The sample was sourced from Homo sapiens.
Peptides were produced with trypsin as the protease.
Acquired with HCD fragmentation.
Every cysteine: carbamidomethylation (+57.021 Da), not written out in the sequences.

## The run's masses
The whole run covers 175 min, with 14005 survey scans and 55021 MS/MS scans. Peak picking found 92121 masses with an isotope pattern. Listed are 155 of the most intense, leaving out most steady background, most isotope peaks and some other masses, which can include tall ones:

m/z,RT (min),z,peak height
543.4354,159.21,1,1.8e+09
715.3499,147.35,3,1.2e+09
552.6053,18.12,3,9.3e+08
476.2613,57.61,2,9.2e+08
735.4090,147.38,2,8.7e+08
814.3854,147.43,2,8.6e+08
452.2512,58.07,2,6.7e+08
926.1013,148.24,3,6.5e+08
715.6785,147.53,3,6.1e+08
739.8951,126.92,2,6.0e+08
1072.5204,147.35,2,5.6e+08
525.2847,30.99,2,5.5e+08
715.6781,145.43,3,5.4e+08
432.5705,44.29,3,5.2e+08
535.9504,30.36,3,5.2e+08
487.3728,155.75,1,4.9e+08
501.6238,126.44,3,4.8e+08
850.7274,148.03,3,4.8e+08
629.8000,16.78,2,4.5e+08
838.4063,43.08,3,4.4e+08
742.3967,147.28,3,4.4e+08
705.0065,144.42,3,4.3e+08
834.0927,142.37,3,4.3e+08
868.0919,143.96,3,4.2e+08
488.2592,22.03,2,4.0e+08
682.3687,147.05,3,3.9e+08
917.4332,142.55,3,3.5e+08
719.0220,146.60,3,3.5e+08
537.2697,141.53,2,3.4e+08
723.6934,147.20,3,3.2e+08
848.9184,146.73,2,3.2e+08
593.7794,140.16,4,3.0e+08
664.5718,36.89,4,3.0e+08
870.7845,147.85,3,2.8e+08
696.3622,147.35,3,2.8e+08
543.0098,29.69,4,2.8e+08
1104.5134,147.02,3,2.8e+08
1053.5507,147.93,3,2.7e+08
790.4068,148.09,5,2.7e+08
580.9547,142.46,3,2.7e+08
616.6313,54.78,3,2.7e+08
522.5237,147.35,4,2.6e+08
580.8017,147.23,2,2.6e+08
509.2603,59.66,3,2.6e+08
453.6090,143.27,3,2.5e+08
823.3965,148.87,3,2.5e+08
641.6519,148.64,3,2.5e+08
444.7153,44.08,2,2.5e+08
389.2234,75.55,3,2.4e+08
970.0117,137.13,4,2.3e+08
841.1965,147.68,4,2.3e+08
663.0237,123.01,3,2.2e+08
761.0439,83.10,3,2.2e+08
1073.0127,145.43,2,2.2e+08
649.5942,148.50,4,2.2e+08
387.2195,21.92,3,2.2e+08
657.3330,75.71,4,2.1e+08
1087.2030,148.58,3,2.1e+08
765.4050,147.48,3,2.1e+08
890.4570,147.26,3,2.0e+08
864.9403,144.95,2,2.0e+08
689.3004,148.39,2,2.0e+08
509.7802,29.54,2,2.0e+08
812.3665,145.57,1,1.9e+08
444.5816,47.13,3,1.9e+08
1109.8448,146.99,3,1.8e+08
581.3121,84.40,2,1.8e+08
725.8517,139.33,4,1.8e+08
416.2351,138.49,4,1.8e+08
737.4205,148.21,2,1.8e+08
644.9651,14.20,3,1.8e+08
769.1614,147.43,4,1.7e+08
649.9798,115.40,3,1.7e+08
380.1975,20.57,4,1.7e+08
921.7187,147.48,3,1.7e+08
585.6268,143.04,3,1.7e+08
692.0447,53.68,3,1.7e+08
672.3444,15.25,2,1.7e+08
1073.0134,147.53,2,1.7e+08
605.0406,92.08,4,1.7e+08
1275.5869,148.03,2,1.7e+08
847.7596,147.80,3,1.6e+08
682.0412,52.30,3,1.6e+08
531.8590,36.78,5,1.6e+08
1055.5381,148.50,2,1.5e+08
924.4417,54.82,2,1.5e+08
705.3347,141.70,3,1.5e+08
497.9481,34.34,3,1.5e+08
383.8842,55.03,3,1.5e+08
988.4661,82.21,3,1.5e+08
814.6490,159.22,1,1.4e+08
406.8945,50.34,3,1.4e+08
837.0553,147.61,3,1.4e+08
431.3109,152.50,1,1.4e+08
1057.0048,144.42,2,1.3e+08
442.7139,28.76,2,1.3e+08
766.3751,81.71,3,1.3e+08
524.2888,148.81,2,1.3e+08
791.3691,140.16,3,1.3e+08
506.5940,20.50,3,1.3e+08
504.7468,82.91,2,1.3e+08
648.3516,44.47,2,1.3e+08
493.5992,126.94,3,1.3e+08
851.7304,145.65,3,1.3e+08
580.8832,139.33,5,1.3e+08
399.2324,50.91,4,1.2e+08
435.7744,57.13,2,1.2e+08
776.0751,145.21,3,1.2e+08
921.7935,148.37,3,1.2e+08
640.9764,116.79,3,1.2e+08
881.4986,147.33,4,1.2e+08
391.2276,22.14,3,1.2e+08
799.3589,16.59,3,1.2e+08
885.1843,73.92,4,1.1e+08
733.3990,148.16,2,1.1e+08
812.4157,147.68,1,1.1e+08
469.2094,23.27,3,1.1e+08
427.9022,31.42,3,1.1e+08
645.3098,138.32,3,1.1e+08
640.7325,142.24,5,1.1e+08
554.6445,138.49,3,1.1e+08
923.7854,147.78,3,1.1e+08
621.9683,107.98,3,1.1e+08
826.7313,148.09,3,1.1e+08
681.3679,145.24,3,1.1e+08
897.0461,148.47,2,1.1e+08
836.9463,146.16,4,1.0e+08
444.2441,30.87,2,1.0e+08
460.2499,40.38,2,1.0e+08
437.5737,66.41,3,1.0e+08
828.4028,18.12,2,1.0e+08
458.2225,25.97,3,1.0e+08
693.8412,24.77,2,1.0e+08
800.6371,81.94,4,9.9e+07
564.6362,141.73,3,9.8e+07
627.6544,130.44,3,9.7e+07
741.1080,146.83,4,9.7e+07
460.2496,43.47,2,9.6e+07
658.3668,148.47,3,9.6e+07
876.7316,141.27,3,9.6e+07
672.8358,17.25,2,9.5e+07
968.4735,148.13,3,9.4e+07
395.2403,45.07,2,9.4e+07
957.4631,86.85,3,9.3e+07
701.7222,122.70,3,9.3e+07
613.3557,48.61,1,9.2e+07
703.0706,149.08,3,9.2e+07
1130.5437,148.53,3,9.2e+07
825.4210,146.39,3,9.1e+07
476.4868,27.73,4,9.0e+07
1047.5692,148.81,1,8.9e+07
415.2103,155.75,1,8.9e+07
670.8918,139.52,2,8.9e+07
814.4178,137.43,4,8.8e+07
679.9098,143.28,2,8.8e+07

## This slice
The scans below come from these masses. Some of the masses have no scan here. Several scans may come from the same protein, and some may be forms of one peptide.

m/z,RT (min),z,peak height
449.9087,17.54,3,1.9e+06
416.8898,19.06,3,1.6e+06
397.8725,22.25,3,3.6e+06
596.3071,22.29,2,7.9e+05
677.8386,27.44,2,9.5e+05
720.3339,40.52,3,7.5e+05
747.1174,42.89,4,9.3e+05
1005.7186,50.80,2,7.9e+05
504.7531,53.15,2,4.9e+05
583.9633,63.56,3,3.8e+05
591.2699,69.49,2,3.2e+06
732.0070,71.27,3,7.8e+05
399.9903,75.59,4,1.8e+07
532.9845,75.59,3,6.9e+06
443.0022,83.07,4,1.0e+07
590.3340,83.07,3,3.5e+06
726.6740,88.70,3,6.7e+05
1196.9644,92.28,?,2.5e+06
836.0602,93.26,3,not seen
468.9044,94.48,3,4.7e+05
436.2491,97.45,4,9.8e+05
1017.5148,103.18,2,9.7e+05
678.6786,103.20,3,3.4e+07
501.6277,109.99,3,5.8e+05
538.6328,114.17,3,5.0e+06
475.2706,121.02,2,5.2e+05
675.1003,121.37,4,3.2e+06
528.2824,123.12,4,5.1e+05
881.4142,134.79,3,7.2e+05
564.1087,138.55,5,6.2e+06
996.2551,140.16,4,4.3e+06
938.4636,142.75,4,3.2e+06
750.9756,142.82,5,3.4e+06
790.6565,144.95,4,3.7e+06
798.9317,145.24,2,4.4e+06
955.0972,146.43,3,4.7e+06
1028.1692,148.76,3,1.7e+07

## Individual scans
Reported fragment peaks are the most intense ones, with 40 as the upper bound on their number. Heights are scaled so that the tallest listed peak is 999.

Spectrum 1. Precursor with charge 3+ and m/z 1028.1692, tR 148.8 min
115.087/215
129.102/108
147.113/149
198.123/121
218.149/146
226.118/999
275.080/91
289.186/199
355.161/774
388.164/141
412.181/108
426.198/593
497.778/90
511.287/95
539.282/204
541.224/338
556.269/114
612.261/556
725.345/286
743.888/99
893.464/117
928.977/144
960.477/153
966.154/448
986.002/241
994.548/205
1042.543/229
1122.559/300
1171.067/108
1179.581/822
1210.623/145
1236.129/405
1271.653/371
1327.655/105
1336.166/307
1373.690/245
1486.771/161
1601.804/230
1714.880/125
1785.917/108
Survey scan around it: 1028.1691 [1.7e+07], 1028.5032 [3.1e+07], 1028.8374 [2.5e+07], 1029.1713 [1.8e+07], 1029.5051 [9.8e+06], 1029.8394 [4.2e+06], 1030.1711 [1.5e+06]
Peptide call: ADPQEAINCLNAAIDIYTDMGRFTIAAK
Conf.: almost certain, 99%
Interpreted peaks: 226.118 [internal PQ], 1179.581 [y21^2], 355.161 [internal PQE], 426.198 [internal PQEA], 612.261 [b6], 966.154 [y26^3], 1236.129 [y22^2], 541.224 [b5], 1336.166 [y24^2], 1122.559 [y20^2], 725.345 [b7], 1373.690 [y12], 986.002 [y18^2], 1601.804 [y14], 1042.543 [y19^2], 994.548 [y9], 539.282 [internal PQEAI], 289.186 [y3], 1486.771 [y13], 147.113 [y1], 218.149 [y2], 1210.623 [y11], 928.977 [y17^2], 388.164 [internal INC], 1714.880 [y15], 198.123 [internal PQ-CO], 893.464 [y16^2], 1171.067 [y21-NH3^2], 412.181 [b4], 129.102 [y1-H2O], 1785.917 [y16], 1327.655 [y24-NH3^2], 743.888 [y13^2], 275.080 [internal NC], 497.778 [y9^2]

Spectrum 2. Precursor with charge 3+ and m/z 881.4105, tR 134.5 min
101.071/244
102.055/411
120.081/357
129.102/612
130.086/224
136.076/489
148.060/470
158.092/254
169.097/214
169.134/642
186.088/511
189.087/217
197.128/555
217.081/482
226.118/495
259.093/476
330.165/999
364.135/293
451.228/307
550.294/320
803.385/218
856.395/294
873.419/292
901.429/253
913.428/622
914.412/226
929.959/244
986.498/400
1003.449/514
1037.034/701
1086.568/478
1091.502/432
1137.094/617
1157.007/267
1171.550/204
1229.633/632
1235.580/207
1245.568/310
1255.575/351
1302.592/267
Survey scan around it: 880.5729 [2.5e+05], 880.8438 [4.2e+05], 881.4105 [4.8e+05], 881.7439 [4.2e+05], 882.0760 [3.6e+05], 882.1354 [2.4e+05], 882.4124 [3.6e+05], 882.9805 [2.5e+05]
Peptide call: KESLESEAELEGLQDAPAGPQVSEE
Conf.: highly likely, 90%
Interpreted peaks: 330.165 [internal ESL], 913.428 [y9], 1003.449 [b9], 226.118 [internal PAG], 259.093 [y2-H2O], 148.060 [y1], 102.055 [imm(E)], 550.294 [internal PAGPQV], 1245.568 [b11], 451.228 [internal PAGPQ], 856.395 [b8-H2O], 364.135 [y3], 1302.592 [b12], 101.071 [imm(Q)], 803.385 [b7]

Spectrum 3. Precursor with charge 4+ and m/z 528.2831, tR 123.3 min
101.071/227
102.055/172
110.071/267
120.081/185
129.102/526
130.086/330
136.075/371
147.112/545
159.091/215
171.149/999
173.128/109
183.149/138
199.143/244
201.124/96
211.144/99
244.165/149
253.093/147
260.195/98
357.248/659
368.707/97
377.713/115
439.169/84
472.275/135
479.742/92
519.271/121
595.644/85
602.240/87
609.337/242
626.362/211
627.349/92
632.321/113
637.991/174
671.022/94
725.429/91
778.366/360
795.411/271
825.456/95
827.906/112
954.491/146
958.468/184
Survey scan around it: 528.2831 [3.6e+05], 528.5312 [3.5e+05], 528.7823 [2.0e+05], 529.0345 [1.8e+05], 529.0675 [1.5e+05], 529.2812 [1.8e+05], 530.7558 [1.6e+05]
Peptide call: VVQERLVQAEYWHDPIK
Conf.: almost certain, 99%
Interpreted peaks: 171.149 [a2], 357.248 [y3], 147.112 [y1], 129.102 [y1-H2O], 136.075 [imm(Y)], 130.086 [y1-NH3], 795.411 [y6], 110.071 [imm(H)], 199.143 [b2], 609.337 [y5], 101.071 [imm(Q)], 159.091 [imm(W)], 958.468 [y7], 637.991 [y15^3], 102.055 [imm(E)], 253.093 [internal HD], 183.149 [internal PI-CO], 472.275 [y4], 211.144 [internal PI], 260.195 [y2], 671.022 [y16^3], 479.742 [y7^2], 725.429 [b6], 439.169 [internal WHD]

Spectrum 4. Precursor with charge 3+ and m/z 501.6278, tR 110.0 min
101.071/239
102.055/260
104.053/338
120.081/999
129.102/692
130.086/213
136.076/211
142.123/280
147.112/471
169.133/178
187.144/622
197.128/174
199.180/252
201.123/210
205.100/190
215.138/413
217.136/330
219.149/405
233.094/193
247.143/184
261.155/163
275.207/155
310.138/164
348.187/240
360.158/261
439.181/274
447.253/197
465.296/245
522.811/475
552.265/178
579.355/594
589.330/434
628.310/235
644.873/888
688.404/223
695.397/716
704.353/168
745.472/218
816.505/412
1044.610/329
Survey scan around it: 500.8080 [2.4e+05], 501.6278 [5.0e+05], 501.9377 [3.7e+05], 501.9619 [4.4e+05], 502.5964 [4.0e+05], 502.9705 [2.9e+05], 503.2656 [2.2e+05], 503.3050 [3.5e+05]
Peptide call: LTMLDIASNRIKK
Conf.: almost certain, 99%
Interpreted peaks: 644.873 [y11^2], 695.397 [y12^2], 129.102 [y1-H2O], 187.144 [a2], 579.355 [y10^2], 522.811 [y9^2], 147.112 [y1], 215.138 [b2], 816.505 [y7], 104.053 [imm(M)], 1044.610 [y9], 360.158 [internal MLD], 465.296 [y8^2], 745.472 [y6], 130.086 [y1-NH3], 233.094 [internal TM], 205.100 [internal TM-CO], 197.128 [b2-H2O], 275.207 [y2]

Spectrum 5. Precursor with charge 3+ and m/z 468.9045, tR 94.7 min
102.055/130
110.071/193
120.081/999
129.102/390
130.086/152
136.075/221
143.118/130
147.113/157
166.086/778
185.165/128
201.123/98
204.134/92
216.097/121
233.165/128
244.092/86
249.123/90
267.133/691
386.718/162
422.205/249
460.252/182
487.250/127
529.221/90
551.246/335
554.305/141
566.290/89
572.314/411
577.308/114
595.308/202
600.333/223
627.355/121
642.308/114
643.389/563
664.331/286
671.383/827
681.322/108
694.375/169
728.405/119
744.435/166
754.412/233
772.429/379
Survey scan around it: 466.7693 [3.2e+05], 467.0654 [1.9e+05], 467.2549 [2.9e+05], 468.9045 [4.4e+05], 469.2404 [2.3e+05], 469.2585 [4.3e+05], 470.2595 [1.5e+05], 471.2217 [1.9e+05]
Peptide call: IGEAEAAVIEAM[Oxidation]GK
Conf.: highly likely, 90%
Interpreted peaks: 129.102 [y1-H2O], 551.246 [y5], 664.331 [y6], 422.205 [y4], 600.333 [y6-CH4SO], 147.113 [y1], 130.086 [y1-NH3], 143.118 [a2], 102.055 [imm(E)], 487.250 [y5-CH4SO], 642.308 [b7], 204.134 [y2]

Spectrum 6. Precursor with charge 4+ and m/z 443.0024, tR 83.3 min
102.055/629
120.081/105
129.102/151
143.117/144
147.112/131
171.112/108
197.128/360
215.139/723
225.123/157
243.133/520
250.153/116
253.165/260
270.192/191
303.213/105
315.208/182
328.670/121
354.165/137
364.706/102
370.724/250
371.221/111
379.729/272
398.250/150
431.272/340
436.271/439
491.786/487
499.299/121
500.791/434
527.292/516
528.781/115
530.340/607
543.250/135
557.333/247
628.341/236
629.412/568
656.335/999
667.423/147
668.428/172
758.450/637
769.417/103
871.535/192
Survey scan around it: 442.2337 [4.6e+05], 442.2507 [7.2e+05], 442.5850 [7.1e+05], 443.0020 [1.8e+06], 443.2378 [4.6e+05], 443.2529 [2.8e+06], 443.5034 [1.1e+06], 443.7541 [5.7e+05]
Peptide call: IRQEEIEIEVVQRK
Conf.: almost certain, 99%
Interpreted peaks: 656.335 [b5], 215.139 [internal EI-CO], 758.450 [y6], 102.055 [imm(E)], 530.340 [y4], 629.412 [y5], 243.133 [internal EI], 527.292 [b4], 491.786 [y8-H2O^2], 436.271 [y7^2], 500.791 [y8^2], 431.272 [y3], 379.729 [y6^2], 253.165 [b2-NH3], 370.724 [y6-H2O^2], 557.333 [y9^2], 628.341 [a5], 871.535 [y7], 270.192 [b2], 315.208 [y5^2], 225.123 [internal EI-H2O], 129.102 [y1-H2O], 398.250 [b3], 543.250 [internal RQEE], 147.112 [y1], 328.670 [b5^2], 499.299 [a4], 303.213 [y2], 769.417 [b6]

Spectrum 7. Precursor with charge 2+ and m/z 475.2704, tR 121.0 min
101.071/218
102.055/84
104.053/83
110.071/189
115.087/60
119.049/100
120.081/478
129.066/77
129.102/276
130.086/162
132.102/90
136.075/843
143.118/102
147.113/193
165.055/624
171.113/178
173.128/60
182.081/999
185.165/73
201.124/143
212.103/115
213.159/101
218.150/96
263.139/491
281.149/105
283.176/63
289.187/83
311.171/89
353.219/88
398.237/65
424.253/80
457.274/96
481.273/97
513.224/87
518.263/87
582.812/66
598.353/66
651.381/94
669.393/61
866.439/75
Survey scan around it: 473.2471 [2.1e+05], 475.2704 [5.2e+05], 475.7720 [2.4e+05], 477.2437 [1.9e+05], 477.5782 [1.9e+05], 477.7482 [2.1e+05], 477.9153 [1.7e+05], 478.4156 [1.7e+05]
Peptide call: LGVQTVAVY
Conf.: almost certain, 99%
Interpreted peaks: 182.081 [y1], 136.075 [imm(Y)], 263.139 [y2-H2O], 101.071 [imm(Q)], 171.113 [b2], 281.149 [y2], 143.118 [a2], 481.273 [b5-H2O], 651.381 [b7-H2O], 598.353 [b6], 398.237 [b4], 669.393 [b7]

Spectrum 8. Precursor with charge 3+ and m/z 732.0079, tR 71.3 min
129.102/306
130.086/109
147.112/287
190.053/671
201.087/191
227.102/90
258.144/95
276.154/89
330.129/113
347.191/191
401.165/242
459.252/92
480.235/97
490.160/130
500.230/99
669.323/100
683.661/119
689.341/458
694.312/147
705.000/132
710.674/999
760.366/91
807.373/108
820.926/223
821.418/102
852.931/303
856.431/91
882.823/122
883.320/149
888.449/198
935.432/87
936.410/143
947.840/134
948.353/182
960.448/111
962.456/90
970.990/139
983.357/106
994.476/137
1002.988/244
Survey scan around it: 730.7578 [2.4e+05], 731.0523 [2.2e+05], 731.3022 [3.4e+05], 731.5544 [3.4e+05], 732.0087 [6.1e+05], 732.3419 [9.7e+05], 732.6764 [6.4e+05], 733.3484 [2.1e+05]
Peptide call: [Acetyl]-M[Oxidation]DNAGKEREAVQLM[Oxidation]AEAEK
Conf.: almost certain, 99%
Interpreted peaks: 710.674 [parent-CH4SO^3], 190.053 [b1], 129.102 [y1-H2O], 852.931 [y15^2], 147.112 [y1], 1002.988 [y18^2], 401.165 [internal AEAE], 820.926 [y15-CH4SO^2], 888.449 [y16^2], 347.191 [y3], 694.312 [y6], 970.990 [y18-CH4SO^2], 994.476 [y18-NH3^2], 490.160 [b4], 330.129 [internal EAE], 130.086 [y1-NH3], 258.144 [y2-H2O], 760.366 [y13^2], 276.154 [y2]

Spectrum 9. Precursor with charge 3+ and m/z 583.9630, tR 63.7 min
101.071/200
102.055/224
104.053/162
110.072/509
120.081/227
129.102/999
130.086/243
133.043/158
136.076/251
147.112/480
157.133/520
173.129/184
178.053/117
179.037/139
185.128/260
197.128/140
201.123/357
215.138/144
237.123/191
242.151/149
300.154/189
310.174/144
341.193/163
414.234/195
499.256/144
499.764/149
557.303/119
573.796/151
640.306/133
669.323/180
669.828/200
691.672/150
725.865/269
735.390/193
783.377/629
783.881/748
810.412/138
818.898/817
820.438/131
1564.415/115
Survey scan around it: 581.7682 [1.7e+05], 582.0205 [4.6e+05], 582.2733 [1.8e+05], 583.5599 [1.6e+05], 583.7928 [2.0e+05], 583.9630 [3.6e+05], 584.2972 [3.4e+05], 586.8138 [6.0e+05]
Peptide call: LADINQERGINESYK
Conf.: almost certain, 99%
Interpreted peaks: 129.102 [y1-H2O], 818.898 [y14^2], 783.881 [y13^2 M+1], 783.377 [y13^2], 157.133 [a2], 147.112 [y1], 725.865 [y12^2], 185.128 [b2], 136.076 [imm(Y)], 130.086 [y1-NH3], 102.055 [imm(E)], 669.828 [y11^2 M+1], 101.071 [imm(Q)], 300.154 [b3], 669.323 [y11^2], 310.174 [y2], 499.256 [b9^2]

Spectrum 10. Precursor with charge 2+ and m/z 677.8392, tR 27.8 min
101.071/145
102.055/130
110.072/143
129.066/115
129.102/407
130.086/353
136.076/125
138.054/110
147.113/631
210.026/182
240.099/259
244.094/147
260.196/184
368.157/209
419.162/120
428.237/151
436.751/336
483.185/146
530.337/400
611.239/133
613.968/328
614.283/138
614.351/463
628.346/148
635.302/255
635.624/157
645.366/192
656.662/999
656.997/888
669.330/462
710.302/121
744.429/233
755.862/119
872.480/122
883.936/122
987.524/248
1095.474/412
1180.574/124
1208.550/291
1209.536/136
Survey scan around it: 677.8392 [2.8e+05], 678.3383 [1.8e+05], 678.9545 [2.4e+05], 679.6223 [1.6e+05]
Peptide call: [Gln->pyro-Glu]-QQQDQVDRNIK
Conf.: almost certain, 99%
Interpreted peaks: 147.113 [y1], 669.330 [parent-NH3^2], 1095.474 [b9], 129.102 [y1-H2O], 530.337 [y4], 130.086 [y1-NH3], 436.751 [y7^2], 1208.550 [b10], 240.099 [b2], 987.524 [y8], 744.429 [y6], 368.157 [b3], 645.366 [y5], 260.196 [y2], 428.237 [y7-NH3^2], 628.346 [y5-NH3], 244.094 [internal QD], 483.185 [b4], 101.071 [imm(Q)], 611.239 [b5], 1180.574 [a10], 872.480 [y7], 710.302 [b6]

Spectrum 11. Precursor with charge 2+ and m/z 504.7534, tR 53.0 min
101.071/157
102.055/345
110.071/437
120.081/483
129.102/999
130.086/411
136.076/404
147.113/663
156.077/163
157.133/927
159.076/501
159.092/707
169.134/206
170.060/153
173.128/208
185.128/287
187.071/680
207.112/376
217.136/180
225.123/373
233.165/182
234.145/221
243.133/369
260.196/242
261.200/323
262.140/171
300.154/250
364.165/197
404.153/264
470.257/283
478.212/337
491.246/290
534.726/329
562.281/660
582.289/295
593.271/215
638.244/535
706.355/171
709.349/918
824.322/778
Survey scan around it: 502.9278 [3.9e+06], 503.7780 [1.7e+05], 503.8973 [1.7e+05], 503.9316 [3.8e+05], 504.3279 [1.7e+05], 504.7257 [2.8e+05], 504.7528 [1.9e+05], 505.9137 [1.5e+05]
Peptide call: DALFASQEK
Conf.: almost certain, 99%
Interpreted peaks: 129.102 [y1-H2O], 709.349 [y6], 187.071 [b2], 147.113 [y1], 562.281 [y5], 159.076 [a2], 120.081 [imm(F)], 130.086 [y1-NH3], 102.055 [imm(E)], 491.246 [y4], 300.154 [b3], 101.071 [imm(Q)]

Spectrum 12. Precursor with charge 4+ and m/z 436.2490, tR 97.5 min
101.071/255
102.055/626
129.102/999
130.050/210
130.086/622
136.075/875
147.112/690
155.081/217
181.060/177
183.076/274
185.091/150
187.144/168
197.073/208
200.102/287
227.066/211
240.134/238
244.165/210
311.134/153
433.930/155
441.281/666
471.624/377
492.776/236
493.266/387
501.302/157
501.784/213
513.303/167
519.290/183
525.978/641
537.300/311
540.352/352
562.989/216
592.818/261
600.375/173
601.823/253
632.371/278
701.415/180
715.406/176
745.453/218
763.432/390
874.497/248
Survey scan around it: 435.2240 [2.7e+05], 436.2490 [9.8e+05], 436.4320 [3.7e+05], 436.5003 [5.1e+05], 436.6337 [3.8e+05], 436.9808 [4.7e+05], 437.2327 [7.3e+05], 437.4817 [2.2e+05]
Peptide call: KQIAVEAQEILRTDK
Conf.: almost certain, 99%
Interpreted peaks: 129.102 [y1-H2O], 147.112 [y1], 441.281 [b4], 102.055 [imm(E)], 130.086 [y1-NH3], 493.266 [y8-NH3^2], 540.352 [b5], 537.300 [y9^2], 200.102 [internal AQ], 632.371 [y5], 592.818 [y10-H2O^2], 101.071 [imm(Q)], 601.823 [y10^2], 874.497 [y7], 240.134 [b2-NH3], 492.776 [y8-H2O^2], 745.453 [y6], 501.784 [y8^2], 519.290 [y4]

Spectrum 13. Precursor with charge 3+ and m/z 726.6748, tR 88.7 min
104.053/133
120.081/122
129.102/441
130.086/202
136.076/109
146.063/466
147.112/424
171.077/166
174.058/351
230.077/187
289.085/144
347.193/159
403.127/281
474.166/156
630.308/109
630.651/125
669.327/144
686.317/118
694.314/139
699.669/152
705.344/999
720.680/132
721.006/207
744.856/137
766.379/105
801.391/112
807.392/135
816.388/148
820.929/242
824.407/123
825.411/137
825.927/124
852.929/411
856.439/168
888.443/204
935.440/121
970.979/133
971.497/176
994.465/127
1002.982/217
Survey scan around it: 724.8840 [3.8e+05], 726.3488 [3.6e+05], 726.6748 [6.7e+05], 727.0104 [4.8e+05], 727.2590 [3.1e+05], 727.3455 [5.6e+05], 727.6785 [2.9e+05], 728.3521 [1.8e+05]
Relative to scan 8, the neutral mass is about 16.00 Da lighter. The peaks in common include that scan's y1, y3, y6, y15^2, y16^2 and y18^2. Shifted by that mass: scan 8's b1 to 174.058, b4 to 474.166.
Peptide call: [Acetyl]-MDNAGKEREAVQLM[Oxidation]AEAEK
Conf.: almost certain, 99%
Interpreted peaks: 705.344 [parent-CH4SO^3], 146.063 [a1], 129.102 [y1-H2O], 147.112 [y1], 852.929 [y15^2], 174.058 [b1], 403.127 [b3], 820.929 [y15-CH4SO^2], 1002.982 [y18^2], 721.006 [parent-NH3^3], 888.443 [y16^2], 130.086 [y1-NH3], 230.077 [internal DN], 347.193 [y3], 474.166 [b4], 816.388 [b14^2], 289.085 [b2], 694.314 [y6], 807.392 [y7], 104.053 [imm(M)], 970.979 [y18-CH4SO^2], 720.680 [parent-H2O^3], 994.465 [y18-NH3^2], 630.651 [y17^3], 824.407 [y14^2], 935.440 [y8], 686.317 [b12^2], 630.308 [y6-CH4SO]

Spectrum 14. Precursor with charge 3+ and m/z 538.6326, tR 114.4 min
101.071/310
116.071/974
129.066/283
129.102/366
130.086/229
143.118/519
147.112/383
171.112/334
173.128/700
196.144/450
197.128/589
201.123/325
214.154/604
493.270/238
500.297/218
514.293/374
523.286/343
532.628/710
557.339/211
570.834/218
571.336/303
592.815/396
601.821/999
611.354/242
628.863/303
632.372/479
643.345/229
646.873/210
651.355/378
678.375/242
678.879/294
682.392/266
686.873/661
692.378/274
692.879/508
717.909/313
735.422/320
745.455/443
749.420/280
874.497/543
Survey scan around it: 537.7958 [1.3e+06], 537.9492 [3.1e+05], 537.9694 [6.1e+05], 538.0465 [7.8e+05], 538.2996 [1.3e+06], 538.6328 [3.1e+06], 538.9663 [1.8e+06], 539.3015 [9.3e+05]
Against scan 12, the neutral mass is about 128.09 Da lighter. Recurring here: scan 12's y1, y5, y6, y7 and y10^2.
Peptide call: QIAVEAQEILRTDK
Conf.: almost certain, 99%
Interpreted peaks: 601.821 [y10^2], 532.628 [parent-H2O^3], 686.873 [y12^2], 214.154 [a2], 874.497 [y7], 143.118 [internal AV-CO], 632.372 [y5], 745.455 [y6], 592.815 [y10-H2O^2], 147.112 [y1], 651.355 [y11^2], 129.102 [y1-H2O], 523.286 [b5-H2O], 171.112 [internal AV], 101.071 [a1], 493.270 [y8-NH3^2], 130.086 [y1-NH3]

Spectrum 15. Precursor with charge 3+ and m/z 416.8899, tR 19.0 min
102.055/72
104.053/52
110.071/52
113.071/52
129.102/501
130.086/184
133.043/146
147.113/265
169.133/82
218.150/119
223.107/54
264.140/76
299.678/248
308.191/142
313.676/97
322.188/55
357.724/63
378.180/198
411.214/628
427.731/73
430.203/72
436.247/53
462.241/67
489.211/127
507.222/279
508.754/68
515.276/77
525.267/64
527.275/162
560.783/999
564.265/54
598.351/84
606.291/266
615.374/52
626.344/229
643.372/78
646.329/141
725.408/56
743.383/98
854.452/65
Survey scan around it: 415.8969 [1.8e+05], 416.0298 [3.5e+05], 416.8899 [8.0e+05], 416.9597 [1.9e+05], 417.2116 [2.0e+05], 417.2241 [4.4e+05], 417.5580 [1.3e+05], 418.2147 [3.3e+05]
Peptide call: KARMGVVECAK
Conf.: almost certain, 99%
Interpreted peaks: 560.783 [y10^2], 411.214 [parent-NH3^3], 129.102 [y1-H2O], 507.222 [y4], 606.291 [y5], 147.113 [y1], 626.344 [b6-NH3], 378.180 [y3], 130.086 [y1-NH3], 527.275 [b5-NH3], 133.043 [imm(C(cam))], 489.211 [y4-H2O], 218.150 [y2], 313.676 [b6-NH3^2], 643.372 [b6], 264.140 [b5-NH3^2], 427.731 [b8-NH3^2], 102.055 [imm(E)], 854.452 [b8-NH3], 525.267 [y9^2], 725.408 [b7-NH3], 322.188 [b6^2], 436.247 [b8^2], 104.053 [imm(M)], 615.374 [a6]

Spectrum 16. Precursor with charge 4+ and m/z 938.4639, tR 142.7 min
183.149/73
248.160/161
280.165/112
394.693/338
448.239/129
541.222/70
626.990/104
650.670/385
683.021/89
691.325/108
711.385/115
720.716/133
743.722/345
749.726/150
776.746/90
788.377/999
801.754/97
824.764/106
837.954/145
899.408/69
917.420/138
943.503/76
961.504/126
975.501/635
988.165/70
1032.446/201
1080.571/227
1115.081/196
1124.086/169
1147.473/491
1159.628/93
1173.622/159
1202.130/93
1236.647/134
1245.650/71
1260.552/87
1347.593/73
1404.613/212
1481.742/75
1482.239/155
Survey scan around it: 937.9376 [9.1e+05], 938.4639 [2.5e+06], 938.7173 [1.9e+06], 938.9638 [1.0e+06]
Peptide call: TNLEDVGRRLGQHVVGM[Oxidation]APLSVGSLDDEPGGEAETK with an M+1 precursor
Conf.: highly likely, 90%
Interpreted peaks: 788.377 [y8], 975.501 [b18^2], 1147.473 [y11], 650.670 [b18^3], 394.693 [y8^2], 1080.571 [b20^2], 1404.613 [y14], 1032.446 [y10], 1115.081 [b21-H2O^2], 1124.086 [b21^2], 248.160 [y2], 1173.622 [b22^2], 1482.239 [b28^2 M+1], 749.726 [b21^3], 837.954 [b15^2], 917.420 [y9], 1236.647 [b24-H2O^2], 720.716 [b20^3], 448.239 [y4], 691.325 [y7], 626.990 [b17^3], 801.754 [b23^3], 1202.130 [b23^2], 683.021 [b19^3], 1260.552 [y12], 1481.742 [b28^2], 1347.593 [y13], 1245.650 [b24^2], 541.222 [internal PGGEAE], 988.165 [b28^3], 899.408 [y9-H2O]

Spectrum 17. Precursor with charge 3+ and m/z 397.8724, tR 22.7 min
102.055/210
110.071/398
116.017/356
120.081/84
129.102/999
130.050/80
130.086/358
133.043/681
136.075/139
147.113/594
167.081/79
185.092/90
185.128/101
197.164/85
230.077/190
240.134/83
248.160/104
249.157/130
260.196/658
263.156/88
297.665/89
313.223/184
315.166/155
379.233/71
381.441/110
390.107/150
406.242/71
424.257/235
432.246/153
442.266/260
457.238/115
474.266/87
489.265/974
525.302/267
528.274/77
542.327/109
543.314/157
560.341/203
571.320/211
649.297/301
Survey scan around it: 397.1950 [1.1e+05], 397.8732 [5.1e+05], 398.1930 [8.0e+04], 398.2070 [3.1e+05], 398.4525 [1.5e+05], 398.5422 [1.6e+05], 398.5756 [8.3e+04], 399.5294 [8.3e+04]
Peptide call: KALETCGGDLK
Conf.: almost certain, 99%
Interpreted peaks: 129.102 [y1-H2O], 489.265 [y5], 133.043 [imm(C(cam))], 260.196 [y2], 147.113 [y1], 130.086 [y1-NH3], 649.297 [y6], 525.302 [b5-H2O], 442.266 [b4], 424.257 [b4-H2O], 102.055 [imm(E)], 230.077 [internal GGD], 313.223 [b3], 543.314 [b5], 432.246 [y4], 390.107 [internal CGGD], 185.128 [internal AL], 263.156 [b5-H2O^2]

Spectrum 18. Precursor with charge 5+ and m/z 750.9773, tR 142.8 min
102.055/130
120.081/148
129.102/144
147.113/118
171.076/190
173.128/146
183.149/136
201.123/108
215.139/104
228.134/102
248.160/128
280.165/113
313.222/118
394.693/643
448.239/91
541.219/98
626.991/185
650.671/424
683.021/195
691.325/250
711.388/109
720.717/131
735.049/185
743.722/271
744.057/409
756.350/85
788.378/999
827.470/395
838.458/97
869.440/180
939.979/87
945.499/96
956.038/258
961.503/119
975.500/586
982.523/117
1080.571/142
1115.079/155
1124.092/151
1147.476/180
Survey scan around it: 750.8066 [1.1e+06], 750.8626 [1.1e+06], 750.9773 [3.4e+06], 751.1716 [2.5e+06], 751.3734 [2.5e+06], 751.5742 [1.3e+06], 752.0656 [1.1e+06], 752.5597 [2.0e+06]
Peptide call: TNLEDVGRRLGQHVVGM[Oxidation]APLSVGSLDDEPGGEAETK with an M+1 precursor
Conf.: highly likely, 90%
Interpreted peaks: 788.378 [y8], 394.693 [y8^2], 975.500 [b18^2], 650.671 [b18^3], 691.325 [y7], 683.021 [b19^3], 626.991 [b17^3], 1147.476 [y11], 1115.079 [b21-H2O^2], 1124.092 [b21^2], 173.128 [internal LS-CO], 129.102 [y1-H2O], 1080.571 [b20^2], 720.717 [b20^3], 102.055 [imm(E)], 248.160 [y2], 147.113 [y1], 201.123 [internal LS], 228.134 [internal NL], 448.239 [y4], 939.979 [b17^2]

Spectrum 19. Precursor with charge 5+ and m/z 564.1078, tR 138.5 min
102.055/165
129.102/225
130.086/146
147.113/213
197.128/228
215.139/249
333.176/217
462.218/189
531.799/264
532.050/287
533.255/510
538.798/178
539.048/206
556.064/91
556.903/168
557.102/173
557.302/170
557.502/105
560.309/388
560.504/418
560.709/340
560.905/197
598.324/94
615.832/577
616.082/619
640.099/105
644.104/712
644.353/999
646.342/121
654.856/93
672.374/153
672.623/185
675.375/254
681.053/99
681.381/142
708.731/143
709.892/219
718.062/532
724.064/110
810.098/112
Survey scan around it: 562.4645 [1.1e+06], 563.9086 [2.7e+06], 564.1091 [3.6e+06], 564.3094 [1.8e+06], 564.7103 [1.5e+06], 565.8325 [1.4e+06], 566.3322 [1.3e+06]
Peptide call: ELIATVRRPAEAEAHRIQQIAEGEK with an M+1 precursor
Conf.: highly likely, 90%
Interpreted peaks: 533.255 [y5], 560.504 [parent-NH3^5], 560.309 [parent-H2O^5], 560.709 [parent-NH3^5 M+1], 215.139 [a2], 129.102 [y1-H2O], 709.892 [b13-H2O^2], 333.176 [y3], 147.113 [y1], 560.905 [parent-NH3^5 M+2], 462.218 [y4], 102.055 [a1], 130.086 [y1-NH3], 681.381 [b18^3], 646.342 [y6], 724.064 [b19^3], 654.856 [y11^2]

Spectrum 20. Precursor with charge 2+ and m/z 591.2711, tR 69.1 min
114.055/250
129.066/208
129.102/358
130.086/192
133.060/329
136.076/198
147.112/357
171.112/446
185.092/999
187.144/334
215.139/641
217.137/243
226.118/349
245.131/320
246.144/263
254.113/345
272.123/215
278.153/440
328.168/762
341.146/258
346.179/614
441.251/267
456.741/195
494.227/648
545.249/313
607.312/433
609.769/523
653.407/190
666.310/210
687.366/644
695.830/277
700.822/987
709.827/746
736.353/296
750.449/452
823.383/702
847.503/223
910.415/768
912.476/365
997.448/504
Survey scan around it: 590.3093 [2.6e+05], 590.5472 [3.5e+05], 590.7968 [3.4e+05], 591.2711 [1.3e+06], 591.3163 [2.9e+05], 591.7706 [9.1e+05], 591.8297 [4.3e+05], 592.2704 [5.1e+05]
Peptide call: [Acetyl]-AASSSEISEMK
Conf.: almost certain, 99%
Interpreted peaks: 185.092 [b2], 910.415 [y8], 823.383 [y7], 494.227 [y4], 997.448 [y9], 278.153 [y2], 607.312 [y5], 129.102 [y1-H2O], 147.112 [y1], 254.113 [b3-H2O], 736.353 [y6], 341.146 [b4-H2O], 114.055 [b1], 272.123 [b3], 130.086 [y1-NH3]

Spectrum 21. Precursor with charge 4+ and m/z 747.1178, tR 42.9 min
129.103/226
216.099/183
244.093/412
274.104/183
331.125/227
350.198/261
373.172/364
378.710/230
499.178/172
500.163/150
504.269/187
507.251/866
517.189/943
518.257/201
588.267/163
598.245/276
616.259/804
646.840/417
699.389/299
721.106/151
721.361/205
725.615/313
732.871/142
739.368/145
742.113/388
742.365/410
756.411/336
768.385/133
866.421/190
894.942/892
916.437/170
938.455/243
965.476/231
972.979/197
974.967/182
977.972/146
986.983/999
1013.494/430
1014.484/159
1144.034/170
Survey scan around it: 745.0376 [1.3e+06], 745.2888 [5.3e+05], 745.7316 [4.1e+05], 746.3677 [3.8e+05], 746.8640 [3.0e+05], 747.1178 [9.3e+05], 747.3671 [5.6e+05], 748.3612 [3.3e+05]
Peptide call: [Acetyl]-SRPSSVSPRQPAPGGGGGGGPSPCGPGGGGRAK
Conf.: about even, 60%
Interpreted peaks: 986.983 [b22^2], 894.942 [b20^2], 507.251 [y11^2], 1013.494 [y11], 646.840 [b12^2], 756.411 [y9], 699.389 [y8], 350.198 [y8^2], 378.710 [y9^2], 129.103 [y1-H2O], 866.421 [b19^2], 916.437 [y10], 1144.034 [b25^2], 977.972 [b22-H2O^2]

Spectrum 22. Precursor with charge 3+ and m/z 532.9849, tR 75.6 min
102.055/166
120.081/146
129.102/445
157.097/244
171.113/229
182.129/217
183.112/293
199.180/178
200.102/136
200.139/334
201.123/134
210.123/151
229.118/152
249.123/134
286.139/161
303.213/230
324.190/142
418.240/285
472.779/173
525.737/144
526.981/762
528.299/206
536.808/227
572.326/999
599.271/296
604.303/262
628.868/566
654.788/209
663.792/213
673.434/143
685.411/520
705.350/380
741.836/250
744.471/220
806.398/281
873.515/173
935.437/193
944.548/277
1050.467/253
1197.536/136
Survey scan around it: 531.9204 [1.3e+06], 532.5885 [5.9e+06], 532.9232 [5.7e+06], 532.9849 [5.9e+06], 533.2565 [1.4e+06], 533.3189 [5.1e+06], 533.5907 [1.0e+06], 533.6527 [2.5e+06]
Peptide call: QVLLAQAEAEKIRK
Conf.: almost certain, 99%
Interpreted peaks: 572.326 [y10^2], 526.981 [parent-H2O^3], 628.868 [y11^2], 685.411 [y12^2], 129.102 [y1-H2O], 200.139 [a2], 944.548 [y8], 303.213 [y2], 536.808 [y9^2], 744.471 [y6], 528.299 [y9-NH3^2], 472.779 [y8^2], 873.515 [y7], 102.055 [imm(E)], 210.123 [b2-H2O], 673.434 [y5], 324.190 [b3-NH3], 200.102 [internal AQ]
Apparently also in the isolation window: LGVEFDETTADDRK (3+, m/z 532.59): 171.113 [b2], 418.240 [y3], 604.303 [y5], 705.350 [y6], 806.398 [y7], 935.437 [y8], 1050.467 [y9], 1197.536 [y10]

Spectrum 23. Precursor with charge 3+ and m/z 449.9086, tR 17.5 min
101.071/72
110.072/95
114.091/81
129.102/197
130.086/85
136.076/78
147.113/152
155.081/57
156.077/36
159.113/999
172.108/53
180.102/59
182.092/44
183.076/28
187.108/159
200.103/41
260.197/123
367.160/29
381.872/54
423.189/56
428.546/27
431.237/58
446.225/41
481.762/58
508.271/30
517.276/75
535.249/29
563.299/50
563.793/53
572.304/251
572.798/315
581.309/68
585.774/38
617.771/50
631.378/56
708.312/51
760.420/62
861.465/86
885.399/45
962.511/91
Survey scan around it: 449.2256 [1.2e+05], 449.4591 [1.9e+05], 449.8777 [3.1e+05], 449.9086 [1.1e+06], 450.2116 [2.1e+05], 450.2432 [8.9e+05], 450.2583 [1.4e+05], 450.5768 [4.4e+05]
Peptide call: SVQATTENKELK
Conf.: almost certain, 99%
Interpreted peaks: 159.113 [a2], 572.798 [y10-NH3^2], 572.304 [y10-H2O^2], 129.102 [y1-H2O], 187.108 [b2], 147.113 [y1], 260.197 [y2], 962.511 [y8], 861.465 [y7], 130.086 [y1-NH3], 517.276 [y9^2], 101.071 [imm(Q)], 581.309 [y10^2], 760.420 [y6], 431.237 [y7^2], 481.762 [y8^2], 631.378 [y5], 172.108 [internal QA-CO], 200.103 [internal QA], 508.271 [y9-H2O^2]

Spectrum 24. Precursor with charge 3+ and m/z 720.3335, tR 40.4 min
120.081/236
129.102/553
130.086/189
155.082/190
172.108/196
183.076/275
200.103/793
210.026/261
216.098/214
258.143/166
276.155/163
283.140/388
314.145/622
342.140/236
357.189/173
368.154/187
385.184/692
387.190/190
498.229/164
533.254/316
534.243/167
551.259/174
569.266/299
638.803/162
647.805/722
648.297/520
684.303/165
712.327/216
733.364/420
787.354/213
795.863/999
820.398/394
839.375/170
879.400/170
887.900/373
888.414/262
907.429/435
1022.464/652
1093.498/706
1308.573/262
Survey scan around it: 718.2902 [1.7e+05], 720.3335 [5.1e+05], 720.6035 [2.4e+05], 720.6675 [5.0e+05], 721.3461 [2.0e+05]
Peptide call: AQNAPSPGQSQADSSSLEQEK
Conf.: almost certain, 99%
Interpreted peaks: 795.863 [y15^2], 200.103 [b2], 1093.498 [y10], 385.184 [b4], 1022.464 [y9], 314.145 [b3], 129.102 [y1-H2O], 907.429 [y8], 733.364 [y6], 820.398 [y7], 283.140 [internal NAP], 887.900 [y17^2], 533.254 [y4], 569.266 [b6], 183.076 [b2-NH3], 1308.573 [y12], 216.098 [internal QS], 787.354 [y15-NH3^2], 172.108 [a2], 387.190 [y3-NH3], 155.082 [internal PG], 130.086 [y1-NH3], 368.154 [b4-NH3], 551.259 [b6-H2O], 357.189 [a4], 879.400 [y17-NH3^2], 839.375 [y16^2], 258.143 [y2-H2O], 498.229 [internal PGQSQ], 276.155 [y2]

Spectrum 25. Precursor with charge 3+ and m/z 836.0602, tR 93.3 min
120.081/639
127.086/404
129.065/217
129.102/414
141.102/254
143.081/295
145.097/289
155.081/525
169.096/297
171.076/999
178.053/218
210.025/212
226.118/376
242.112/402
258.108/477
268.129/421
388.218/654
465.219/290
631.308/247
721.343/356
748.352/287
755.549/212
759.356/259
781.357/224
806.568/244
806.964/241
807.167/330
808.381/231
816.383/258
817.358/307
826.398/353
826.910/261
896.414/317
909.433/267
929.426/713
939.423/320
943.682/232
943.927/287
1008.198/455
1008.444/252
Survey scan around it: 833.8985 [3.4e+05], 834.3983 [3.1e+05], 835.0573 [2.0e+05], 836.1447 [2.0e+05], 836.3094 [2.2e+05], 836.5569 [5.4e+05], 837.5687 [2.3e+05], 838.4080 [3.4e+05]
Peptide call: none found

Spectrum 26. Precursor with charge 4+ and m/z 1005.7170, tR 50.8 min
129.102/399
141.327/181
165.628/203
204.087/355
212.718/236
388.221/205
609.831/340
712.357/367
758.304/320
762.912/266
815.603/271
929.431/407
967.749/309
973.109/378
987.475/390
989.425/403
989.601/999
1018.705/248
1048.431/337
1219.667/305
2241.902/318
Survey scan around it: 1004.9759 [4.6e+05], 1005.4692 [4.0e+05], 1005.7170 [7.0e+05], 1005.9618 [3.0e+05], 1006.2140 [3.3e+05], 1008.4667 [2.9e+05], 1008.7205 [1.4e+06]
Peptide call: unassigned

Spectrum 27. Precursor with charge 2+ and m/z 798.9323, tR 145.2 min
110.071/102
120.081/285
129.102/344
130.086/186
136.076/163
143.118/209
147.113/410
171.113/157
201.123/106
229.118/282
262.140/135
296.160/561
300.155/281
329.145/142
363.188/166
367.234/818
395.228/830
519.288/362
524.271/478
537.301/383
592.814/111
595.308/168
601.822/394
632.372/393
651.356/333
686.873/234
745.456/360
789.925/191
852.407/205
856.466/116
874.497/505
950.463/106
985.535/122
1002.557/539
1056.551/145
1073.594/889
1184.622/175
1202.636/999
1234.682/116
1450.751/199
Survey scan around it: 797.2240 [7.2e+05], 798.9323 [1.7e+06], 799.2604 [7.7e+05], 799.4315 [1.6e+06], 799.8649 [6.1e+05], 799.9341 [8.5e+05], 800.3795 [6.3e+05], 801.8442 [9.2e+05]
Compared with scan 14, the neutral mass is about 17.03 Da lighter. The peaks in common include that scan's y1, y5, y6, y7, y10^2, y11^2 and y12^2.
Peptide call: [Gln->pyro-Glu]-QIAVEAQEILRTDK
Conf.: almost certain, 99%
Interpreted peaks: 1202.636 [y10], 1073.594 [y9], 395.228 [b4], 367.234 [a4], 296.160 [b3], 1002.557 [y8], 874.497 [y7], 524.271 [b5], 147.113 [y1], 601.822 [y10^2], 632.372 [y5], 537.301 [y9^2], 519.288 [y4], 745.456 [y6], 129.102 [y1-H2O], 651.356 [y11^2], 229.118 [internal VE], 300.155 [internal AVE], 686.873 [y12^2], 143.118 [internal AV-CO], 852.407 [b8], 1450.751 [b13], 789.925 [parent-H2O^2], 130.086 [y1-NH3], 1184.622 [y10-H2O], 595.308 [b6], 363.188 [y3], 171.113 [internal AV], 329.145 [internal EAQ], 262.140 [y2], 985.535 [y8-NH3], 1234.682 [b11], 592.814 [y10-H2O^2], 201.123 [internal VE-CO]

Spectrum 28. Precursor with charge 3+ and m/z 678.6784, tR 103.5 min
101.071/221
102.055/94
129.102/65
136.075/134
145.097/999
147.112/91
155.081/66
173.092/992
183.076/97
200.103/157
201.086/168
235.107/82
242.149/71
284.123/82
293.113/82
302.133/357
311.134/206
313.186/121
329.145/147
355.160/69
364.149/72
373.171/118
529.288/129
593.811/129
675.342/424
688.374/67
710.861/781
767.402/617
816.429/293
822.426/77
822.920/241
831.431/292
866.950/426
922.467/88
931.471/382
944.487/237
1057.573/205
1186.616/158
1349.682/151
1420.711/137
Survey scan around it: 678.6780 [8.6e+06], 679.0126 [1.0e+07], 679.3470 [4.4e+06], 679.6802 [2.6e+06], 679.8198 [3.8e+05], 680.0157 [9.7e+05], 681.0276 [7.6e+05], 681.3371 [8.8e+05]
Peptide call: TAEAQLAYELQGAREQQK
Conf.: almost certain, 99%
Interpreted peaks: 145.097 [a2], 173.092 [b2], 710.861 [y12^2], 767.402 [y13^2], 866.950 [y15^2], 675.342 [y11^2], 931.471 [y16^2], 302.133 [b3], 816.429 [y7], 831.431 [y14^2], 822.920 [y14-NH3^2], 944.487 [y8], 101.071 [imm(Q)], 311.134 [internal EAQ-H2O], 1057.573 [y9], 201.086 [internal AE], 1186.616 [y10], 200.103 [internal AQ], 1349.682 [y11], 329.145 [internal EAQ], 1420.711 [y12], 136.075 [imm(Y)], 529.288 [y9^2], 593.811 [y10^2], 313.186 [internal AQL], 373.171 [b4], 183.076 [internal AE-H2O], 102.055 [imm(E)], 147.112 [y1], 922.467 [y16-H2O^2], 293.113 [internal YE], 235.107 [internal AY], 284.123 [b3-H2O], 822.426 [y14-H2O^2], 364.149 [internal AYE], 242.149 [internal QL], 355.160 [b4-H2O], 688.374 [y5], 155.081 [b2-H2O], 129.102 [y1-H2O]

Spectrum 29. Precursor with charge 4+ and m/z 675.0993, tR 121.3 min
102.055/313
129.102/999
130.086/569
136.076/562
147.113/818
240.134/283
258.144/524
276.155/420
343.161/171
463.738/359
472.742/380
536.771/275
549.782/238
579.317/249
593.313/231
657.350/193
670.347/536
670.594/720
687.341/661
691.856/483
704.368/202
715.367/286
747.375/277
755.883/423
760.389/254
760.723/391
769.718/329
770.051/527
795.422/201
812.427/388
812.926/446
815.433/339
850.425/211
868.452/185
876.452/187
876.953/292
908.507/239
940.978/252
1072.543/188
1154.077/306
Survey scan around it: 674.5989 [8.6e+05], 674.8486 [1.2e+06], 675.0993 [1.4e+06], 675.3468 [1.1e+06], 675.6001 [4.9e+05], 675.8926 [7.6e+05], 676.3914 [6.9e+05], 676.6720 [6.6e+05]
Peptide call: GVIDLAEVEAVAPGTPTMGAPKTVDEK with an M+2 precursor
Conf.: about even, 60%
Other possibilities: SIYPTLEIDIEGELQKLKGYMEK (less likely, 5%)
Interpreted peaks under the best match: 129.102 [a2], 147.113 [y1], 670.594 [parent-NH3^4 M+1], 130.086 [y1-NH3], 670.347 [parent-NH3^4], 258.144 [y2-H2O], 755.883 [y15-H2O^2], 276.155 [y2], 102.055 [imm(E)], 876.953 [y18-NH3^2], 940.978 [y19-H2O^2], 876.452 [y18-H2O^2]

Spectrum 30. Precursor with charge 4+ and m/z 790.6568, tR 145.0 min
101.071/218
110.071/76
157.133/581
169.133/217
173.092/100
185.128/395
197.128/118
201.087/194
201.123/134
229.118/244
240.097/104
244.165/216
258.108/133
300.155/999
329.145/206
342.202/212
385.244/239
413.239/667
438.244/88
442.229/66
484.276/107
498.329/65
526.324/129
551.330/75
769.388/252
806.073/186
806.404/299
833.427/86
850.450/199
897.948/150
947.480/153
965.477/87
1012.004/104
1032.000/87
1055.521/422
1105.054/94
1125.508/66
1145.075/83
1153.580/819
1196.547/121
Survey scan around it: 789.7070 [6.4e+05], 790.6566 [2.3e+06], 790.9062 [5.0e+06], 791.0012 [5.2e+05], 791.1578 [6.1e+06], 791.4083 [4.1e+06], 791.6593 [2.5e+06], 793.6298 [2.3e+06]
Peptide call: unidentified

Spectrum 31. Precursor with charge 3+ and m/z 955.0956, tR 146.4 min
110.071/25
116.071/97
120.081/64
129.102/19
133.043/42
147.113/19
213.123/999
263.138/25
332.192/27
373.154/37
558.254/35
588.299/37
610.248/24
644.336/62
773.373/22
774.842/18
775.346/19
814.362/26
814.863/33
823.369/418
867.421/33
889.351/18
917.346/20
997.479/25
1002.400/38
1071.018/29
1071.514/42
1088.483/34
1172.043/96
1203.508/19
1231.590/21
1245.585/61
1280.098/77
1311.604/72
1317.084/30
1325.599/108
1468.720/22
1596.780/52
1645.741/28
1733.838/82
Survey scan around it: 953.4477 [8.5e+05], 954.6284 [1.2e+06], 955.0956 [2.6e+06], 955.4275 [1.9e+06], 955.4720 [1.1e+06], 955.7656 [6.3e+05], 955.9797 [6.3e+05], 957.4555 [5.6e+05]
Peptide call: CNPVQRISAEEALQHPYFSDFCPP with an M+1 precursor
Conf.: highly likely, 90%
Interpreted peaks: 213.123 [y2], 1325.599 [b22^2], 116.071 [y1], 1172.043 [b20^2], 1733.838 [b15], 120.081 [imm(F)], 1245.585 [b21^2], 1596.780 [b14], 133.043 [a1], 1071.514 [b18^2 M+1], 373.154 [y3], 867.421 [b15^2], 1317.084 [b22-NH3^2], 1071.018 [b18^2], 997.479 [b17^2], 110.071 [imm(H)], 610.248 [internal PYFSD], 1468.720 [b13]

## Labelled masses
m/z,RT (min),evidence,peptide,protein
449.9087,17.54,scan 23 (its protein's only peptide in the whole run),SVQATTENKELK,ECH1 (rests on one peptide)
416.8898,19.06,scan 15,KARMGVVECAK,PA2G4
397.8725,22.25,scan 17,KALETCGGDLK,TSFM
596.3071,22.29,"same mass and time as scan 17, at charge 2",KALETCGGDLK,TSFM
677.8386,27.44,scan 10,[Gln->pyro-Glu]-QQQDQVDRNIK,NONO
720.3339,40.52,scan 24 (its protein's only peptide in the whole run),AQNAPSPGQSQADSSSLEQEK,SBF1 (rests on one peptide)
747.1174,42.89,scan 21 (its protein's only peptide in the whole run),[Acetyl]-SRPSSVSPRQPAPGGGGGGGPSPCGPGGGGRAK (uncertain),"YTHDC2, if the peptide is right (rests on one peptide)"
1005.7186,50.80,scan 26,unassigned,-
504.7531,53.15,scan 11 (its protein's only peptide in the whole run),DALFASQEK,PEX19 (rests on one peptide)
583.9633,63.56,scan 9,LADINQERGINESYK,PPT1
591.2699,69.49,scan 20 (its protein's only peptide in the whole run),[Acetyl]-AASSSEISEMK,PRRT2 (rests on one peptide)
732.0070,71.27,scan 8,[Acetyl]-M[Oxidation]DNAGKEREAVQLM[Oxidation]AEAEK,NAPB
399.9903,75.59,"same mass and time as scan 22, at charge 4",QVLLAQAEAEKIRK,FLOT2
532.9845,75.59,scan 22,QVLLAQAEAEKIRK,FLOT2
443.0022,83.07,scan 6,IRQEEIEIEVVQRK,FLOT2
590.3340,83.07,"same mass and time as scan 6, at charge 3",IRQEEIEIEVVQRK,FLOT2
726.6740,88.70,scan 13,[Acetyl]-MDNAGKEREAVQLM[Oxidation]AEAEK,NAPB
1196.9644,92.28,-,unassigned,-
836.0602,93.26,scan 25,unassigned,-
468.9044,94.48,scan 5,IGEAEAAVIEAM[Oxidation]GK,FLOT2
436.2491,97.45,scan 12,KQIAVEAQEILRTDK,FLOT2
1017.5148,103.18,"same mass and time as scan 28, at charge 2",TAEAQLAYELQGAREQQK,FLOT2
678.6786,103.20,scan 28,TAEAQLAYELQGAREQQK,FLOT2
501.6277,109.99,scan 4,LTMLDIASNRIKK,PPP1R7
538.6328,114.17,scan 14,QIAVEAQEILRTDK,FLOT2
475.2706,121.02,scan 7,LGVQTVAVY,MCCC1
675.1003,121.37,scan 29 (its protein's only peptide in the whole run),GVIDLAEVEAVAPGTPTMGAPKTVDEK with an M+2 precursor (uncertain),"SBF1, if the peptide is right (rests on one peptide)"
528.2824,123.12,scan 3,VVQERLVQAEYWHDPIK,PPT1
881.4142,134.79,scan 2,KESLESEAELEGLQDAPAGPQVSEE,ANKMY2
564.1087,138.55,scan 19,ELIATVRRPAEAEAHRIQQIAEGEK with an M+1 precursor,FLOT2
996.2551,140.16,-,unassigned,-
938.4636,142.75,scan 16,TNLEDVGRRLGQHVVGM[Oxidation]APLSVGSLDDEPGGEAETK with an M+1 precursor,TSFM
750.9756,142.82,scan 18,TNLEDVGRRLGQHVVGM[Oxidation]APLSVGSLDDEPGGEAETK with an M+1 precursor,TSFM
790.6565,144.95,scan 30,unassigned,-
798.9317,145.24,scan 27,[Gln->pyro-Glu]-QIAVEAQEILRTDK,FLOT2
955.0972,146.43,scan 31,CNPVQRISAEEALQHPYFSDFCPP with an M+1 precursor,CDK5
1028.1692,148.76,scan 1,ADPQEAINCLNAAIDIYTDMGRFTIAAK,NAPB

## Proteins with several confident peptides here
- Scans 1, 8 and 13: 2 peptides of Beta-soluble NSF attachment protein (NAPB, Q9H115). These scans cover residues 1-19 and 95-122 of its 298 residues.
- Scans 3 and 9: 2 peptides of Palmitoyl-protein thioesterase 1 (PPT1, P50897). These scans cover residues 175-191 and 202-216 of its 306 residues.
- Scans 5, 6, 12, 14, 19, 22, 27 and 28: 7 peptides of Flotillin-2 (FLOT2, Q14254). These scans cover residues 234-305 and 308-335 of its 428 residues.
- Scans 16, 17 and 18: 2 peptides of Elongation factor Ts, mitochondrial (TSFM, P43897). These scans cover residues 66-76 and 247-282 of its 325 residues.